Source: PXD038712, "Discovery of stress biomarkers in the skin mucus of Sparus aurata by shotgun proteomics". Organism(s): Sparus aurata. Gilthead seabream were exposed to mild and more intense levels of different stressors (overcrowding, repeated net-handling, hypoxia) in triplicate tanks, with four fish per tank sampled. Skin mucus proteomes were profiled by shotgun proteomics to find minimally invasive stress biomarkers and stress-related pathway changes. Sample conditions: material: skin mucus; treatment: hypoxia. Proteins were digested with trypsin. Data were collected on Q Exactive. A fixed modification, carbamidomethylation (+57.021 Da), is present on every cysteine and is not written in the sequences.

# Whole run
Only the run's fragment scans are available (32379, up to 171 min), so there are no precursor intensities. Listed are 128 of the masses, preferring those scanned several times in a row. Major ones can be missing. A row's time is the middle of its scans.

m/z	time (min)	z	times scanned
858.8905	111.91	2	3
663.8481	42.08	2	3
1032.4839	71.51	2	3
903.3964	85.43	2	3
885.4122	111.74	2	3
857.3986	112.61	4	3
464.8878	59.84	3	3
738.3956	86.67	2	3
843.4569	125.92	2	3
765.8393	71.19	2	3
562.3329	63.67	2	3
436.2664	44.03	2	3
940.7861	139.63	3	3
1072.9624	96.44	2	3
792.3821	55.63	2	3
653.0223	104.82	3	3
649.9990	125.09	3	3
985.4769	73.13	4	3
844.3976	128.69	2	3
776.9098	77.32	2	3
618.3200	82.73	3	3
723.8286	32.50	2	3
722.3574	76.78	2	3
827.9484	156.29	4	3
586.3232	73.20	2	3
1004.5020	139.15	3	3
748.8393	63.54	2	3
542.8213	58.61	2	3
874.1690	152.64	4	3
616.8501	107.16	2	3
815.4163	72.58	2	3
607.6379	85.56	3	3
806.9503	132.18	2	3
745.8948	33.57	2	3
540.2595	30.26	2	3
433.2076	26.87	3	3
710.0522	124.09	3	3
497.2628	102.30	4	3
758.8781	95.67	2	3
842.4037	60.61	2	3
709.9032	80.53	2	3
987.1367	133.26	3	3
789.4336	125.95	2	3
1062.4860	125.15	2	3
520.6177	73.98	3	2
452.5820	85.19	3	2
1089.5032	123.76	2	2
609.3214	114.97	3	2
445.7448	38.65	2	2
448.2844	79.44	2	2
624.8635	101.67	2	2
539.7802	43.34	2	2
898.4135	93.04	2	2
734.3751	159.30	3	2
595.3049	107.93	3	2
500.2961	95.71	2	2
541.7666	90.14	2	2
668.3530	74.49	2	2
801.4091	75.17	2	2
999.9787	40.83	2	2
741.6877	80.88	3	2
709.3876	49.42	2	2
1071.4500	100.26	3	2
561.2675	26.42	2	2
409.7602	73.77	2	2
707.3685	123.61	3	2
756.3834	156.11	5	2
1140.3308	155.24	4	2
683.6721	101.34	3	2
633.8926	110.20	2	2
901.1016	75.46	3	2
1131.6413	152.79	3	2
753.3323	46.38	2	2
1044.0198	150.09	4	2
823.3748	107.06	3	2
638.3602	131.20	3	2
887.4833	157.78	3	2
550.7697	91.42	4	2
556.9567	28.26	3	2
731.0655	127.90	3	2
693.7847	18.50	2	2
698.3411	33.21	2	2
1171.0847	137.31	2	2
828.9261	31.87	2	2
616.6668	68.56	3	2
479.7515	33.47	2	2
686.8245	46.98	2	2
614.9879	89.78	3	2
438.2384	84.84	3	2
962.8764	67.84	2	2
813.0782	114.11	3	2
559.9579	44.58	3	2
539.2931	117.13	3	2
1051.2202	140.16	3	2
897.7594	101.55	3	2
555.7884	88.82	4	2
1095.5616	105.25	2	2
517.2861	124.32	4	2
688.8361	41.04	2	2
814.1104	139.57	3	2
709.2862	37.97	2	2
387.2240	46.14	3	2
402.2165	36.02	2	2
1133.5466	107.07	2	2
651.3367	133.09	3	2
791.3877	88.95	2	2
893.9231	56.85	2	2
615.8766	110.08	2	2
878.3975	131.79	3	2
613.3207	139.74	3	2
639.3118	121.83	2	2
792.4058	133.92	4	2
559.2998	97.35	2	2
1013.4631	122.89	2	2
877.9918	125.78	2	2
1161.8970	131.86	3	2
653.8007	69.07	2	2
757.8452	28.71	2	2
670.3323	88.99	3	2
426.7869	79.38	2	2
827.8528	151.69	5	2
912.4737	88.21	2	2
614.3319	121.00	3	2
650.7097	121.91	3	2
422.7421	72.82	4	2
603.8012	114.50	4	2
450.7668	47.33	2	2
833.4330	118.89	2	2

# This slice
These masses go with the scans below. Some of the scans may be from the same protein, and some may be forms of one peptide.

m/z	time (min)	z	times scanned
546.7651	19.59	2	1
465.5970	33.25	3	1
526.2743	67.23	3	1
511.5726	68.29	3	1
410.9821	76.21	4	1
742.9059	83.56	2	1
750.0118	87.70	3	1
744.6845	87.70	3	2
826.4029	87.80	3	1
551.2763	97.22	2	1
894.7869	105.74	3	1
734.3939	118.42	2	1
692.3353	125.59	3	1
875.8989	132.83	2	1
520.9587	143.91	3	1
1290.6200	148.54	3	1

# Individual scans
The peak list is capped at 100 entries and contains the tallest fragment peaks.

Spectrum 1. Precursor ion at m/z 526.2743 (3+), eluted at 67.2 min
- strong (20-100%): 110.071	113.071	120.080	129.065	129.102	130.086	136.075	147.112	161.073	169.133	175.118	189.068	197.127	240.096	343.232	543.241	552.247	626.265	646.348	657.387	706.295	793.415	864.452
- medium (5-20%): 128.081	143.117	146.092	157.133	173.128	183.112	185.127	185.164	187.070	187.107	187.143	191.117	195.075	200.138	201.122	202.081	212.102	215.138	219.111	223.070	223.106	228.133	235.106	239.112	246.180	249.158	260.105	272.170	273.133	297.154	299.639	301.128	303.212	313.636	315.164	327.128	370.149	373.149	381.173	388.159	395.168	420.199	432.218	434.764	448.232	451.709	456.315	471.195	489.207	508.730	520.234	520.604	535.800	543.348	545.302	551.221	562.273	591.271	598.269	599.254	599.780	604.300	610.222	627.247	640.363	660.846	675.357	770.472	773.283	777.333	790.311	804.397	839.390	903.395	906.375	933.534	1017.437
Ions assigned: 147.11 = y1 | 246.18 = y2 | 343.23 = y3 | 456.32 = y4 | 543.35 = y5 | 657.39 = y6 | 770.47 = y7 | 933.53 = y8 | 535.80 = y9²⁺ | 660.85 = y11²⁺ | 129.10 = y1-H2O | 130.09 = y1-NH3 | 640.36 = y6-NH3 | 239.11 = b2-H2O | 240.10 = b2-NH3 | 327.13 = b3-NH3 | 489.21 = b4-H2O | 626.27 = b5-H2O | 627.25 = b5-NH3 | 313.64 = b5-H2O²⁺ | 790.31 = b6-NH3 | 395.17 = b6-H2O²⁺ | 903.40 = b7-NH3 | 451.71 = b7-H2O²⁺ | 1017.44 = b8-NH3 | 508.73 = b8-H2O²⁺ | 552.25 = b9-H2O²⁺ | 169.13 = PV-CO internal | 173.13 = SL-CO internal | 183.11 = SL-H2O internal | 197.13 = PV internal | 200.14 = LN-CO internal | 201.12 = SL internal | 202.08 = NS internal | 228.13 = LN internal | 273.13 = YH-CO internal | 297.15 = LNS-H2O internal | 301.13 = YH internal | 315.16 = LNS internal | 370.15 = SYH-H2O internal | 388.16 = SYH internal | 551.22 = SYHY internal | 110.07 = imm(H) | 136.08 = imm(Y)
Best match: QQSYHYLNSLPVK 99%

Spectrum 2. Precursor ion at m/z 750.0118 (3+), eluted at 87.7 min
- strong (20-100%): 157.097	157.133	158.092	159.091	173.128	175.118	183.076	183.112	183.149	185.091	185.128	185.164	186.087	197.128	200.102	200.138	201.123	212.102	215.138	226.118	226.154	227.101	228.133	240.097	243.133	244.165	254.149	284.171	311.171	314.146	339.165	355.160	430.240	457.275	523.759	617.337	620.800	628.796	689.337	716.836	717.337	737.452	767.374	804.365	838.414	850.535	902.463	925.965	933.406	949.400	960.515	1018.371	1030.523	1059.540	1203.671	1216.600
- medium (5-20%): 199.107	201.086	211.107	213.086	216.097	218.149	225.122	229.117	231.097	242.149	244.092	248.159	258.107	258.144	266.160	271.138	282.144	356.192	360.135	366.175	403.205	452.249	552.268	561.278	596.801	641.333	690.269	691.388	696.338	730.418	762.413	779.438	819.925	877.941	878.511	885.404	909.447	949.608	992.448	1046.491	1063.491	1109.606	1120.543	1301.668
Ions assigned: 175.12 = y1 | 430.24 = y4 | 561.28 = y5 | 689.34 = y7 | 804.37 = y8 | 933.41 = y9 | 1046.49 = y10 | 628.80 = y12²⁺ | 185.09 = b2 | 992.45 = b8 | 158.09 = y1-NH3 | 157.10 = a2 | 159.09 = imm(W)
Best match: SPWSNKYEP[+15.9949]PIEDGAMPSAR 35%; SPWSNKYEPP[+15.9949]IEDGAMPSAR 35%; SPW[+15.9949]SNKYEPPIEDGAMPSAR 20%
Localization is not certain.

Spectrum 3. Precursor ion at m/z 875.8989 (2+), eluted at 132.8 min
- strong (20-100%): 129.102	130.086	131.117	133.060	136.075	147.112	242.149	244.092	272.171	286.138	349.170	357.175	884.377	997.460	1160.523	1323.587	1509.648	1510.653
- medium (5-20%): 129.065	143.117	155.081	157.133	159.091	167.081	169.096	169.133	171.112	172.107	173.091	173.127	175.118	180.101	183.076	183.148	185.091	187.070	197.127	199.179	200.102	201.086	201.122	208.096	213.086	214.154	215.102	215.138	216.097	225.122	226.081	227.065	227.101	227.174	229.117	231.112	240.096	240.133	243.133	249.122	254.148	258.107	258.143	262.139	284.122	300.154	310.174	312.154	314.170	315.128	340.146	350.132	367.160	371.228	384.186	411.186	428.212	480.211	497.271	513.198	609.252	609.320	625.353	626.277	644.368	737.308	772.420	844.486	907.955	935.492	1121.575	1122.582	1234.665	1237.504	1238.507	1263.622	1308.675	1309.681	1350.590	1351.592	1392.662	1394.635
Ions assigned: 147.11 = y1 | 262.14 = y2 | 349.17 = y3 | 480.21 = y4 | 609.25 = y5 | 737.31 = y6 | 884.38 = y7 | 997.46 = y8 | 1160.52 = y9 | 1323.59 = y10 | 1509.65 = y12 | 242.15 = b2 | 357.18 = b3 | 428.21 = b4 | 129.10 = y1-H2O | 130.09 = y1-NH3 | 225.12 = b2-NH3 | 340.15 = b3-NH3 | 411.19 = b4-NH3 | 214.15 = a2 | 315.13 = QDA internal | 350.13 = DAY internal | 513.20 = DAYY internal | 136.08 = imm(Y) | 1510.65 = y12+i
Best match: LQDAYYIFQEMSDK 90%

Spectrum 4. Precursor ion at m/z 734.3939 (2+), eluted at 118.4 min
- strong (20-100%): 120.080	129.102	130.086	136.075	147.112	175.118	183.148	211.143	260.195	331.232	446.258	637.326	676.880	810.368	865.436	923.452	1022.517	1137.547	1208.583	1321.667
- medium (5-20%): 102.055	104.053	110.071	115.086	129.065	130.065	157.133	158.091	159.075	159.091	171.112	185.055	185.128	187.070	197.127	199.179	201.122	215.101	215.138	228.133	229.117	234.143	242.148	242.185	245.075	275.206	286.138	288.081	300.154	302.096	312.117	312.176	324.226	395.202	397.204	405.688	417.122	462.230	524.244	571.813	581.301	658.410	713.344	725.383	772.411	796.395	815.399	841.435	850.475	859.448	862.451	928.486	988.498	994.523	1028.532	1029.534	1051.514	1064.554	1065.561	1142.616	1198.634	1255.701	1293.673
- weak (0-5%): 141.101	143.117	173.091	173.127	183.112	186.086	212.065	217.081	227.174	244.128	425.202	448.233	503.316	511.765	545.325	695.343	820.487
Ions assigned: 147.11 = y1 | 260.20 = y2 | 331.23 = y3 | 446.26 = y4 | 545.33 = y5 | 658.41 = y6 | 312.12 = b3 | 425.20 = b4 | 581.30 = b5 | 695.34 = b6 | 810.37 = b7 | 405.69 = b7²⁺ | 923.45 = b8 | 462.23 = b8²⁺ | 1022.52 = b9 | 511.77 = b9²⁺ | 1137.55 = b10 | 1208.58 = b11 | 1321.67 = b12 | 129.10 = y1-H2O | 130.09 = y1-NH3 | 242.19 = y2-H2O | 397.20 = a4 | 994.52 = a9 | 1293.67 = a12 | 725.38 = p-H2O²⁺ | 157.13 = AL-CO internal | 159.08 = DA-CO internal | 185.13 = AL internal | 187.07 = DA internal | 201.12 = DL-CO internal | 215.10 = VD internal | 229.12 = DL internal | 286.14 = VDA internal | 300.15 = DAL internal | 102.06 = imm(E)
Best match: [-17.0265]-QEALRNDLVDALK 99%

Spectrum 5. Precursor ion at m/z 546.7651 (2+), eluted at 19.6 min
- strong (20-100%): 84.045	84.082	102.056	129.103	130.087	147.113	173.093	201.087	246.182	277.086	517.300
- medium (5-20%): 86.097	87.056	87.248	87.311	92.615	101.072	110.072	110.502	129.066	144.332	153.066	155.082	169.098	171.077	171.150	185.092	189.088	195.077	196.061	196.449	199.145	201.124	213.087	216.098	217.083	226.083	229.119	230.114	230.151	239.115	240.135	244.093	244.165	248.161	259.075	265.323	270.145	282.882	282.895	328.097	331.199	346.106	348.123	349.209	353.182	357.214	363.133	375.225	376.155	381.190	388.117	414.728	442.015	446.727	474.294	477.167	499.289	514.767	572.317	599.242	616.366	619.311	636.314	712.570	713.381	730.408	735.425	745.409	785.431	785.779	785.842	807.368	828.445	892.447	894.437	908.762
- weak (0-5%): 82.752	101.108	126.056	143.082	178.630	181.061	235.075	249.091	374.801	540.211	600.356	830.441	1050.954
Ions assigned: 147.11 = y1 | 248.16 = y2 | 349.21 = y3 | 517.30 = y5 | 616.37 = y6 | 745.41 = y7 | 892.45 = y8 | 446.73 = y8²⁺ | 201.09 = b2 | 348.12 = b3 | 477.17 = b4 | 129.10 = y1-H2O | 130.09 = y1-NH3 | 230.15 = y2-H2O | 331.20 = y3-H2O | 499.29 = y5-H2O | 828.45 = y8-CH4SO | 414.73 = y8-CH4SO²⁺ | 173.09 = a2 | 514.77 = p-CH4SO²⁺ | 270.15 = PAT internal | 376.16 = M[+15.9949]EV internal | 84.05 = imm(E-H2O) | 84.08 = imm(K-NH3) | 101.11 = imm(K) | 102.06 = imm(E)
Best match: AEM[+15.9949]EVPATTK 99%

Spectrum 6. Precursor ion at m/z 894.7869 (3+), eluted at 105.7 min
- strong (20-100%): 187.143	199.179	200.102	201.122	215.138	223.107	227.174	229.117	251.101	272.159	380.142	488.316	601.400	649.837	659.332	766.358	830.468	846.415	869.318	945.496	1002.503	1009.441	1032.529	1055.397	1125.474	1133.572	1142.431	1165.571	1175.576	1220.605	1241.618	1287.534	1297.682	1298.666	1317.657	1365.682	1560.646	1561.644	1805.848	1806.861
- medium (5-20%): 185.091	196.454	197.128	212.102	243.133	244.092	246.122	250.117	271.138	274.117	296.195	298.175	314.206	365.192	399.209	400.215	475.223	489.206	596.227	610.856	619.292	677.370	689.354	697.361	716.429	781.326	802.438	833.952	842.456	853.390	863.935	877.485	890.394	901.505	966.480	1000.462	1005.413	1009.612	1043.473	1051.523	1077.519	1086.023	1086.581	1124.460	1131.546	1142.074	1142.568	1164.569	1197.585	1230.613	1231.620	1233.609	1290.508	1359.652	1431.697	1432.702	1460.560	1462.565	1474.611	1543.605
Ions assigned: 488.32 = y4 | 601.40 = y5 | 716.43 = y6 | 830.47 = y7 | 945.50 = y8 | 1032.53 = y9 | 1133.57 = y10 | 1220.61 = y11 | 1317.66 = y12 | 659.33 = y12²⁺ | 1431.70 = y13 | 1805.85 = y16 | 1142.07 = y20²⁺ | 1241.62 = y22²⁺ | 201.12 = b2 | 272.16 = b3 | 400.22 = b4 | 877.49 = b8 | 1365.68 = b12 | 1197.59 = y21-NH3²⁺ | 296.20 = ISL-H2O internal | 314.21 = ISL internal | 365.19 = INH internal | 489.21 = PNYN internal | 1142.57 = y20²⁺+i | 1432.70 = y13+i | 1806.86 = y16+i
Best match: TVAQIINHPNYNPSTSDNDISLLR 99%
Looks chimeric with: LDVGNFSWGSECCTR, 2+, precursor 894.38. Ions: 229.12 = b2 | 596.23 = y4 | 869.32 = y7 | 1055.40 = y8 | 1142.43 = y9 | 1460.56 = y12

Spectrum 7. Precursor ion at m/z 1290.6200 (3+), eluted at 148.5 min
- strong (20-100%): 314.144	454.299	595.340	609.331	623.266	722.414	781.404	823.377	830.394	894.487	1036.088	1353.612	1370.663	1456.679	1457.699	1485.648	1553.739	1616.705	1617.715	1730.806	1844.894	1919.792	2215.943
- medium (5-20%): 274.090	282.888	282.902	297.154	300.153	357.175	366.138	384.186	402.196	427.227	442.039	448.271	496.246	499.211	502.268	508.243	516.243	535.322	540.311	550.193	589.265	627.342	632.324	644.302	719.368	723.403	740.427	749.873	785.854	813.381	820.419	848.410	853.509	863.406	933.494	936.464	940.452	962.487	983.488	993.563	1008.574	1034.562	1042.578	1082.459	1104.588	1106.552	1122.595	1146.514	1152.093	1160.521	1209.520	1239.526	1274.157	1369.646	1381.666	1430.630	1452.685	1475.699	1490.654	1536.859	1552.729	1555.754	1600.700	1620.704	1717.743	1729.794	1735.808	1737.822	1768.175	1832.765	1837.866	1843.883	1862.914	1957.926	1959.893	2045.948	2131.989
Ions assigned: 508.24 = y4 | 623.27 = y5 | 823.38 = y7 | 936.46 = y8 | 1485.65 = y12 | 1616.71 = y13 | 1717.74 = y14 | 1832.77 = y15 | 1919.79 = y16 | 2215.94 = y19 | 314.14 = b3 | 427.23 = b4 | 540.31 = b5 | 627.34 = b6 | 740.43 = b7 | 853.51 = b8 | 609.33 = b6-H2O | 722.41 = b7-H2O | 723.40 = b7-NH3 | 993.56 = b10-H2O | 297.15 = PAQ internal | 357.18 = APST internal | 384.19 = PAQS internal | 499.21 = PAQSD internal | 550.19 = PCEY internal | 644.30 = PSTMLN internal | 1617.72 = y13+i
Best match: NAQLLSLISAPSTMLNPAQSDTMPCEYLSLDTMEK 90%

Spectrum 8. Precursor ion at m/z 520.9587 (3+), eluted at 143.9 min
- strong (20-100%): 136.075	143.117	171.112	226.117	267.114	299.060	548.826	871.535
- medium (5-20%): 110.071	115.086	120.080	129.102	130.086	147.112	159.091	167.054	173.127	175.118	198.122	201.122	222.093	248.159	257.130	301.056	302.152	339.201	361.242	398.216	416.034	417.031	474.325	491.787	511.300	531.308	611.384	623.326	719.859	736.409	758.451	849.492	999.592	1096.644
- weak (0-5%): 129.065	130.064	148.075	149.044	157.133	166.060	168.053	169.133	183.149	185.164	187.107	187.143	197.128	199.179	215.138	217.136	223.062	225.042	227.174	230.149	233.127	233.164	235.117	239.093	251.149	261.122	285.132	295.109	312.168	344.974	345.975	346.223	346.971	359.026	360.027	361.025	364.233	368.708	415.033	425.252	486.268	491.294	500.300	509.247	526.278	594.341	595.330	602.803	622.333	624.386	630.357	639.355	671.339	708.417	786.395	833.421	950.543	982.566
Ions assigned: 147.11 = y1 | 248.16 = y2 | 361.24 = y3 | 474.33 = y4 | 611.38 = y5 | 758.45 = y6 | 871.54 = y7 | 999.59 = y8 | 500.30 = y8²⁺ | 1096.64 = y9 | 548.83 = y9²⁺ | 630.36 = y10²⁺ | 171.11 = b2 | 302.15 = b3 | 129.10 = y1-H2O | 130.09 = y1-NH3 | 230.15 = y2-H2O | 982.57 = y8-NH3 | 491.29 = y8-H2O²⁺ | 491.79 = y8-NH3²⁺ | 143.12 = a2 | 187.14 = LT-CO internal | 197.13 = LT-H2O internal | 198.12 = PQ-CO internal | 199.18 = IL-CO internal | 215.14 = LT internal | 226.12 = PQ internal | 227.17 = IL internal | 233.13 = YP-CO internal | 251.15 = HI internal | 261.12 = YP internal | 267.11 = MY-CO internal | 285.13 = FH internal | 295.11 = MY internal | 339.20 = PQI internal | 364.23 = HIL internal | 398.22 = IFH internal | 486.27 = PQIF internal | 511.30 = IFHI internal | 623.33 = PQIFH internal | 736.41 = PQIFHI internal | 110.07 = imm(H) | 120.08 = imm(F) | 136.08 = imm(Y)
Best match: GLMYPQIFHILTK 99%

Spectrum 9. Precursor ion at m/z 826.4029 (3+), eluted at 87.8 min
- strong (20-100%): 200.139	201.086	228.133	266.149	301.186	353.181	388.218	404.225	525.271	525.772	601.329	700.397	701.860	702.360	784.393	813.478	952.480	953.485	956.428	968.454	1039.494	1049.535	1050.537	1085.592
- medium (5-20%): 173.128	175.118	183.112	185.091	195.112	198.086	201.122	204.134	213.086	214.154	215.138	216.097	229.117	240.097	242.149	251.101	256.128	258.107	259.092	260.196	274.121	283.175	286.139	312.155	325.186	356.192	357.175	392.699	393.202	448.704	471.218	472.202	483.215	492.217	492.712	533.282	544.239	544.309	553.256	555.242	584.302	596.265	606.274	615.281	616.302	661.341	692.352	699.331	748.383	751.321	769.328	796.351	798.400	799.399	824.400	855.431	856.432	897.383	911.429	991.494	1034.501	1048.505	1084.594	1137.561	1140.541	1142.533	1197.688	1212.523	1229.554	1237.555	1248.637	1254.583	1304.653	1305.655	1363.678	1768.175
Ions assigned: 204.13 = y2 | 301.19 = y3 | 388.22 = y4 | 544.31 = y6 | 601.33 = y7 | 700.40 = y8 | 813.48 = y9 | 1085.59 = y12 | 1248.64 = y13 | 1363.68 = y14 | 286.14 = b5²⁺ | 1229.55 = b11 | 615.28 = b11²⁺ | 283.18 = y3-H2O | 584.30 = y7-NH3 | 553.26 = b5-H2O | 769.33 = b7-NH3 | 897.38 = b8-NH3 | 448.70 = b8-H2O²⁺ | 492.22 = b9-H2O²⁺ | 492.71 = b9-NH3²⁺ | 1212.52 = b11-NH3 | 606.27 = b11-H2O²⁺
Best match: QGTFHSQQSLDYGSQLVGGVSPGK 90%

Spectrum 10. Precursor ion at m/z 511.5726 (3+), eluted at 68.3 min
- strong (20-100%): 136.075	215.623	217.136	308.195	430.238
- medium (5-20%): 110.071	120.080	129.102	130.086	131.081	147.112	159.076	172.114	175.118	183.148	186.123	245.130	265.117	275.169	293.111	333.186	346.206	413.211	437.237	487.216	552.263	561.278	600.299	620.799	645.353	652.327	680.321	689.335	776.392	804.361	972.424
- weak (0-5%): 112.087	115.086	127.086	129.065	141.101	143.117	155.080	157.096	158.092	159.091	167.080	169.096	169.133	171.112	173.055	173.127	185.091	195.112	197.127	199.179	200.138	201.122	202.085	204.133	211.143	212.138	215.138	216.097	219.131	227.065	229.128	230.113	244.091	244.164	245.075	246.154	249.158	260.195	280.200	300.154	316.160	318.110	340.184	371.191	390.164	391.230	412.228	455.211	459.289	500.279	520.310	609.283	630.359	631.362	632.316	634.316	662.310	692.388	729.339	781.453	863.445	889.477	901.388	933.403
Ions assigned: 175.12 = y1 | 246.15 = y2 | 333.19 = y3 | 430.24 = y4 | 215.62 = y4²⁺ | 561.28 = y5 | 632.32 = y6 | 689.34 = y7 | 804.36 = y8 | 933.40 = y9 | 620.80 = y12²⁺ | 293.11 = b2 | 390.16 = b3 | 487.22 = b4 | 600.30 = b5 | 729.34 = b6 | 901.39 = b8 | 972.42 = b9 | 158.09 = y1-NH3 | 229.13 = y2-NH3 | 316.16 = y3-NH3 | 412.23 = y4-H2O | 413.21 = y4-NH3 | 265.12 = a2 | 129.07 = GA internal | 131.08 = SA-CO internal | 157.10 = PS-CO internal | 159.08 = SA internal | 167.08 = PS-H2O internal | 173.06 = DG internal | 183.15 = PI-CO internal | 185.09 = PS internal | 195.11 = PP internal | 211.14 = PI internal | 227.07 = ED-H2O internal | 244.09 = DGA internal | 245.08 = ED internal | 308.20 = PPI internal | 340.18 = PIE internal | 437.24 = EPPI internal | 455.21 = PIED internal | 552.26 = PPIED internal | 609.28 = PPIEDG internal | 112.09 = imm(R-NH3) | 136.08 = imm(Y)
Best match: YEPPIEDGAMPSAR 99%
Looks chimeric with: MLMGELAAGK, 2+, precursor 510.76. Ions: 147.11 = y1 | 204.13 = y2 | 245.13 = b2 | 275.17 = y3 | 346.21 = y4 | 459.29 = y5 | 645.35 = y7 | 776.39 = y8 | 889.48 = y9

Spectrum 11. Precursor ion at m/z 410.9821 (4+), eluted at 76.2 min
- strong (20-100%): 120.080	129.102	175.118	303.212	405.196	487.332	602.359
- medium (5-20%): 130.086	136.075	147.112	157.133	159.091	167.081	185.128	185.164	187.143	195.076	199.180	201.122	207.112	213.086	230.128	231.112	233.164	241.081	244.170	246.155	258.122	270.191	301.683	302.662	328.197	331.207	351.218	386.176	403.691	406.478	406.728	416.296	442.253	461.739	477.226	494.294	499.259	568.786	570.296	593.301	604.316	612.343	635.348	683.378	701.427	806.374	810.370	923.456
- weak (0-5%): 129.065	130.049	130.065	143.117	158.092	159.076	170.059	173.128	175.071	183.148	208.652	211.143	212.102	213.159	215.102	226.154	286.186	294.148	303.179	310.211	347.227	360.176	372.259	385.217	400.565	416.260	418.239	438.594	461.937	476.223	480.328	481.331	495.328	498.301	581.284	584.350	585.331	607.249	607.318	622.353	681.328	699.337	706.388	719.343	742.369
Ions assigned: 175.12 = y1 | 303.21 = y2 | 416.30 = y3 | 208.65 = y3²⁺ | 487.33 = y4 | 244.17 = y4²⁺ | 602.36 = y5 | 301.68 = y5²⁺ | 701.43 = y6 | 351.22 = y6²⁺ | 400.57 = y10³⁺ | 461.94 = y12³⁺ | 158.09 = y1-NH3 | 286.19 = y2-NH3 | 584.35 = y5-H2O | 585.33 = y5-NH3 | 241.08 = b2-NH3 | 810.37 = b7-NH3 | 405.20 = b7-H2O²⁺ | 923.46 = b8-NH3 | 461.74 = b8-H2O²⁺ | 568.79 = b10-H2O²⁺ | 406.48 = p-H2O⁴⁺ | 406.73 = p-NH3⁴⁺ | 386.18 = RND internal | 499.26 = LRND internal
Best match: QEALRNDLVDALKR 99%
Looks chimeric with: QFFSDWRDK, 3+, precursor 410.20. Ions: 147.11 = y1 | 418.24 = y3 | 604.32 = y4 | 719.34 = y5 | 806.37 = y6

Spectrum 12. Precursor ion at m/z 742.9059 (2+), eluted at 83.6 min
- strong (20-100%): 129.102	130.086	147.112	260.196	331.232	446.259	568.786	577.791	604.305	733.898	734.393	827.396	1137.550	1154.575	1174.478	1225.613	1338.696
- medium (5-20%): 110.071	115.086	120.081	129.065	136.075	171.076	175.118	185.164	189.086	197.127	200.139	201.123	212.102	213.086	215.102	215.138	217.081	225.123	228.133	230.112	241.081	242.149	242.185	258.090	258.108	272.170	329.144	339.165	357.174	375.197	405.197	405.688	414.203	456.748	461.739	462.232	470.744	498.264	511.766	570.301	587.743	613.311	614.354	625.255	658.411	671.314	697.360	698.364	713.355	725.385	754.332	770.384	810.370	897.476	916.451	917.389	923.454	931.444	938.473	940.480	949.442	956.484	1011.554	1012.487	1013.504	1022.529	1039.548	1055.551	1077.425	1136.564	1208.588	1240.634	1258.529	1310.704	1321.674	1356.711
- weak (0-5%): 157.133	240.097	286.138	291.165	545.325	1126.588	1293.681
Against scan 4, this peptide measures about 17.02 Da heavier. The peaks in common include that scan's y1, y2, y3, y4, y5 and y6. Shifted by that mass, divided by the ion's charge: scan 4's b3 to 329.14, b7 to 827.40, b7²⁺ to 414.20, b8 to 940.48, b8²⁺ to 470.74.
Ions assigned: 147.11 = y1 | 260.20 = y2 | 331.23 = y3 | 446.26 = y4 | 545.33 = y5 | 658.41 = y6 | 614.35 = y11²⁺ | 258.11 = b2 | 329.14 = b3 | 827.40 = b7 | 414.20 = b7²⁺ | 940.48 = b8 | 470.74 = b8²⁺ | 1039.55 = b9 | 1154.58 = b10 | 577.79 = b10²⁺ | 1225.61 = b11 | 613.31 = b11²⁺ | 1338.70 = b12 | 129.10 = y1-H2O | 130.09 = y1-NH3 | 242.19 = y2-H2O | 240.10 = b2-H2O | 241.08 = b2-NH3 | 810.37 = b7-NH3 | 405.20 = b7-H2O²⁺ | 405.69 = b7-NH3²⁺ | 923.45 = b8-NH3 | 461.74 = b8-H2O²⁺ | 462.23 = b8-NH3²⁺ | 1022.53 = b9-NH3 | 511.77 = b9-NH3²⁺ | 1136.56 = b10-H2O | 1137.55 = b10-NH3 | 568.79 = b10-H2O²⁺ | 1208.59 = b11-NH3 | 604.31 = b11-H2O²⁺ | 1321.67 = b12-NH3 | 230.11 = a2 | 1011.55 = a9 | 1126.59 = a10 | 1310.70 = a12 | 733.90 = p-H2O²⁺ | 734.39 = p-NH3²⁺ | 215.10 = VD internal | 286.14 = VDA internal
Best match: QEALRNDLVDALK 99%

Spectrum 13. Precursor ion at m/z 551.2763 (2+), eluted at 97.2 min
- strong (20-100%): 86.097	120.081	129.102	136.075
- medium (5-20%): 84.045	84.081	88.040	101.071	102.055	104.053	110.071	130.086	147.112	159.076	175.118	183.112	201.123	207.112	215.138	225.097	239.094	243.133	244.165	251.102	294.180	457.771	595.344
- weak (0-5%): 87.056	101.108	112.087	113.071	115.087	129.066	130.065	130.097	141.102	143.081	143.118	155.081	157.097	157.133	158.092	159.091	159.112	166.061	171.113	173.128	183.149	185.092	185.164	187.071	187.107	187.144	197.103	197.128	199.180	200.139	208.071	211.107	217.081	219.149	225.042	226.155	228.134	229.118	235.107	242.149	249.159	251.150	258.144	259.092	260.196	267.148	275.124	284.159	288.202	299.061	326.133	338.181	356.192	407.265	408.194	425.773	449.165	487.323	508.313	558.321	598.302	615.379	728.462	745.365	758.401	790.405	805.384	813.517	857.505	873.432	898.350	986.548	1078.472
Ions assigned: 147.11 = y1 | 294.18 = y2 | 407.27 = y3 | 508.31 = y4 | 595.34 = y5 | 758.40 = y6 | 873.43 = y7 | 229.12 = b2 | 129.10 = y1-H2O | 130.09 = y1-NH3 | 211.11 = b2-H2O | 326.13 = b3-H2O | 102.06 = a1 | 201.12 = a2 | 187.14 = TL-CO internal | 197.13 = TL-H2O internal | 215.14 = TL internal | 251.10 = YS internal | 84.05 = imm(E-H2O) | 84.08 = imm(K-NH3) | 86.10 = imm(L/I) | 88.04 = imm(D) | 101.11 = imm(K) | 120.08 = imm(F) | 136.08 = imm(Y)
Best match: EVDYSTLFK 99%

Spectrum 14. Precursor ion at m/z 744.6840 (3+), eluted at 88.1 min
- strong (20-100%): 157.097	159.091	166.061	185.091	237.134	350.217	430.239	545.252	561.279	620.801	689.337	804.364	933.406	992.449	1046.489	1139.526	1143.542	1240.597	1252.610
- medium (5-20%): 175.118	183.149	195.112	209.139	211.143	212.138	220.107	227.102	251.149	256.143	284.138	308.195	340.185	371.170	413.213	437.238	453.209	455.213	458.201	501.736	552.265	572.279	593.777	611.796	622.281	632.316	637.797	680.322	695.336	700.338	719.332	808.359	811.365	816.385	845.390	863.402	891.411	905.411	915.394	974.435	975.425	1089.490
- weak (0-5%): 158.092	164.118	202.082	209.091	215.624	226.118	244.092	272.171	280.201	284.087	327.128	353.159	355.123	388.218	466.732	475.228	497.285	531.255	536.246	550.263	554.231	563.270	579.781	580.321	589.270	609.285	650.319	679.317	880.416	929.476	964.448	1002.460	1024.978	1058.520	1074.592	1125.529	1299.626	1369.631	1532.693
Relative to scan 10, this peptide measures about 699.33 Da heavier. The peaks in common include scan 10's y4, y4²⁺, y5, y6, y7, y8, y9 and y12²⁺. Moved by the same mass: that scan's b2 to 992.45 (b8 here), b3 to 1089.49 (b9 here), b5 to 1299.63 (b11 here).
Ions assigned: 175.12 = y1 | 430.24 = y4 | 215.62 = y4²⁺ | 561.28 = y5 | 632.32 = y6 | 689.34 = y7 | 804.36 = y8 | 933.41 = y9 | 1046.49 = y10 | 1143.54 = y11 | 572.28 = y11²⁺ | 1240.60 = y12 | 620.80 = y12²⁺ | 1369.63 = y13 | 1532.69 = y14 | 185.09 = b2 | 371.17 = b3 | 458.20 = b4 | 700.34 = b6 | 863.40 = b7 | 992.45 = b8 | 1089.49 = b9 | 545.25 = b9²⁺ | 593.78 = b10²⁺ | 1299.63 = b11 | 650.32 = b11²⁺ | 158.09 = y1-NH3 | 413.21 = y4-NH3 | 915.39 = y9-H2O | 1125.53 = y11-H2O | 563.27 = y11-H2O²⁺ | 611.80 = y12-H2O²⁺ | 353.16 = b3-H2O | 554.23 = b5-H2O | 845.39 = b7-H2O | 974.44 = b8-H2O | 975.43 = b8-NH3 | 536.25 = b9-H2O²⁺ | 157.10 = a2 | 964.45 = a8 | 183.15 = PI-CO internal | 195.11 = PP internal | 202.08 = SN internal | 209.09 = EP-H2O internal | 211.14 = PI internal | 227.10 = EP internal | 244.09 = DGA internal | 256.14 = PW-CO internal | 284.14 = PW internal | 308.20 = PPI internal | 340.19 = PIE internal | 437.24 = EPPI internal | 455.21 = PIED internal | 552.27 = PPIED internal | 609.29 = PPIEDG internal | 159.09 = imm(W)
Best match: SPWSNKYEPPIEDGAMPSAR 99%

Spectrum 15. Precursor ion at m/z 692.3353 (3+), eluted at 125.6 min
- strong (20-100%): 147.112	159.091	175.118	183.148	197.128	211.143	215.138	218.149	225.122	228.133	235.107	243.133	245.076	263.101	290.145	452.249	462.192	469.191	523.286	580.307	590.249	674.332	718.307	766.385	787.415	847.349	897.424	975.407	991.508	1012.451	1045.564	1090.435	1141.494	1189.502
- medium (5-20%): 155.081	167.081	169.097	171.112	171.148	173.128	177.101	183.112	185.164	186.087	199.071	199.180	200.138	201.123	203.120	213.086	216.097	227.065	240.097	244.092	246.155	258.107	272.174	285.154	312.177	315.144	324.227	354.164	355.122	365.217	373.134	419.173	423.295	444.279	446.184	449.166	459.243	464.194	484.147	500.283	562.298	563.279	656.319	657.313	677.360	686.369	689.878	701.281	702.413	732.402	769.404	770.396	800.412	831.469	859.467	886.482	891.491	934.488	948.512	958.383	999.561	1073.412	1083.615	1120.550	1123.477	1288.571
Ions assigned: 175.12 = y1 | 290.15 = y2 | 462.19 = y4 | 590.25 = y5 | 718.31 = y6 | 847.35 = y7 | 975.41 = y8 | 1090.44 = y9 | 1189.50 = y10 | 1288.57 = y11 | 464.19 = b4 | 674.33 = b6 | 787.42 = b7 | 886.48 = b8 | 701.28 = y6-NH3 | 958.38 = y8-NH3 | 1073.41 = y9-NH3 | 446.18 = b4-H2O | 656.32 = b6-H2O | 769.40 = b7-H2O | 324.23 = PII internal | 355.12 = DQE-H2O internal | 373.13 = DQE internal | 423.30 = PIIV internal
Best match: QMGFPIIVVDQEQQGDDR 99%

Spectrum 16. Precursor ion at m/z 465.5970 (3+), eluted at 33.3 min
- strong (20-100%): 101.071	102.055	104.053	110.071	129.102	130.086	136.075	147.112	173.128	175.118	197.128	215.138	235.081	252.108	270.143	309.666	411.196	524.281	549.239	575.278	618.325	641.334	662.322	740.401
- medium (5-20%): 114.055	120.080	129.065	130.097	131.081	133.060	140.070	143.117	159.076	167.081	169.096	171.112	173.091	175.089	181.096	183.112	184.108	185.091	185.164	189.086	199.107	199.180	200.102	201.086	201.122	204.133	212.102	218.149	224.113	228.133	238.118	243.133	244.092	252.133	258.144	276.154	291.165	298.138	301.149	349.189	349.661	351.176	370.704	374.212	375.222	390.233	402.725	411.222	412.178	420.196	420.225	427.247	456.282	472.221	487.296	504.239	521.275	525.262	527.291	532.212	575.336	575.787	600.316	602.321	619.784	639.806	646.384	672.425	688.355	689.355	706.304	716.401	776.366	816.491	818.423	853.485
Ions assigned: 147.11 = y1 | 291.17 = y3 | 390.23 = y4 | 527.29 = y5 | 641.33 = y6 | 740.40 = y7 | 370.70 = y7²⁺ | 853.49 = y8 | 427.25 = y8²⁺ | 301.15 = b3 | 129.10 = y1-H2O | 130.09 = y1-NH3 | 212.10 = b2-H2O | 411.20 = b4-H2O | 412.18 = b4-NH3 | 524.28 = b5-H2O | 525.26 = b5-NH3 | 101.07 = a1 | 351.18 = VNH internal | 110.07 = imm(H)
Best match: QTAQLIVNHVGSK 99%

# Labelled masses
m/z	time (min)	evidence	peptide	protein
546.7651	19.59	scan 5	AEM[+15.9949]EVPATTK	RHPN2
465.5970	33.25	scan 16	QTAQLIVNHVGSK	FAM120C
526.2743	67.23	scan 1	QQSYHYLNSLPVK	NPC2
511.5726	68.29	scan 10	YEPPIEDGAMPSAR	CAPZB
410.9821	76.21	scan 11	QEALRNDLVDALKR	CAPZB
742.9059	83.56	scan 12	QEALRNDLVDALK	CAPZB
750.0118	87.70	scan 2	SPWSNKYEP[+15.9949]PIEDGAMPSAR (site uncertain)	CAPZB
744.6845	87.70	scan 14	SPWSNKYEPPIEDGAMPSAR	CAPZB
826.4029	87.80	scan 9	QGTFHSQQSLDYGSQLVGGVSPGK	SUCLG1
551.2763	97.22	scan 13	EVDYSTLFK	RHPN2
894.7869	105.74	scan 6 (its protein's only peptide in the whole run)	TVAQIINHPNYNPSTSDNDISLLR	Zgc:100868 (A0A671XR18) (rests on one peptide)
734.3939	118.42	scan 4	[-17.0265]-QEALRNDLVDALK	CAPZB
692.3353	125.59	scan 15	QMGFPIIVVDQEQQGDDR	NPEPPS
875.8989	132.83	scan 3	LQDAYYIFQEMSDK	COPE
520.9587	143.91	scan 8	GLMYPQIFHILTK	FAM120C
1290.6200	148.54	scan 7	NAQLLSLISAPSTMLNPAQSDTMPCEYLSLDTMEK	NCKAP1

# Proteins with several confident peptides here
- Scans 2, 4, 10, 11, 12 and 14: 4 peptides of F-actin-capping protein subunit beta (CAPZB, A0A671TJJ0). These scans cover residues 81-100 and 263-276 of its 280 residues.
- Scans 5 and 13: 2 peptides of Rhophilin, Rho GTPase binding protein 2 (RHPN2, A0A671TLT5). These scans cover residues 121-129 and 479-488 of its 687 residues.
- Scans 8 and 16: 2 peptides of Family with sequence similarity 120 member C (FAM120C, A0A671VDP7). These scans cover residues 131-143 and 546-558 of its 1039 residues.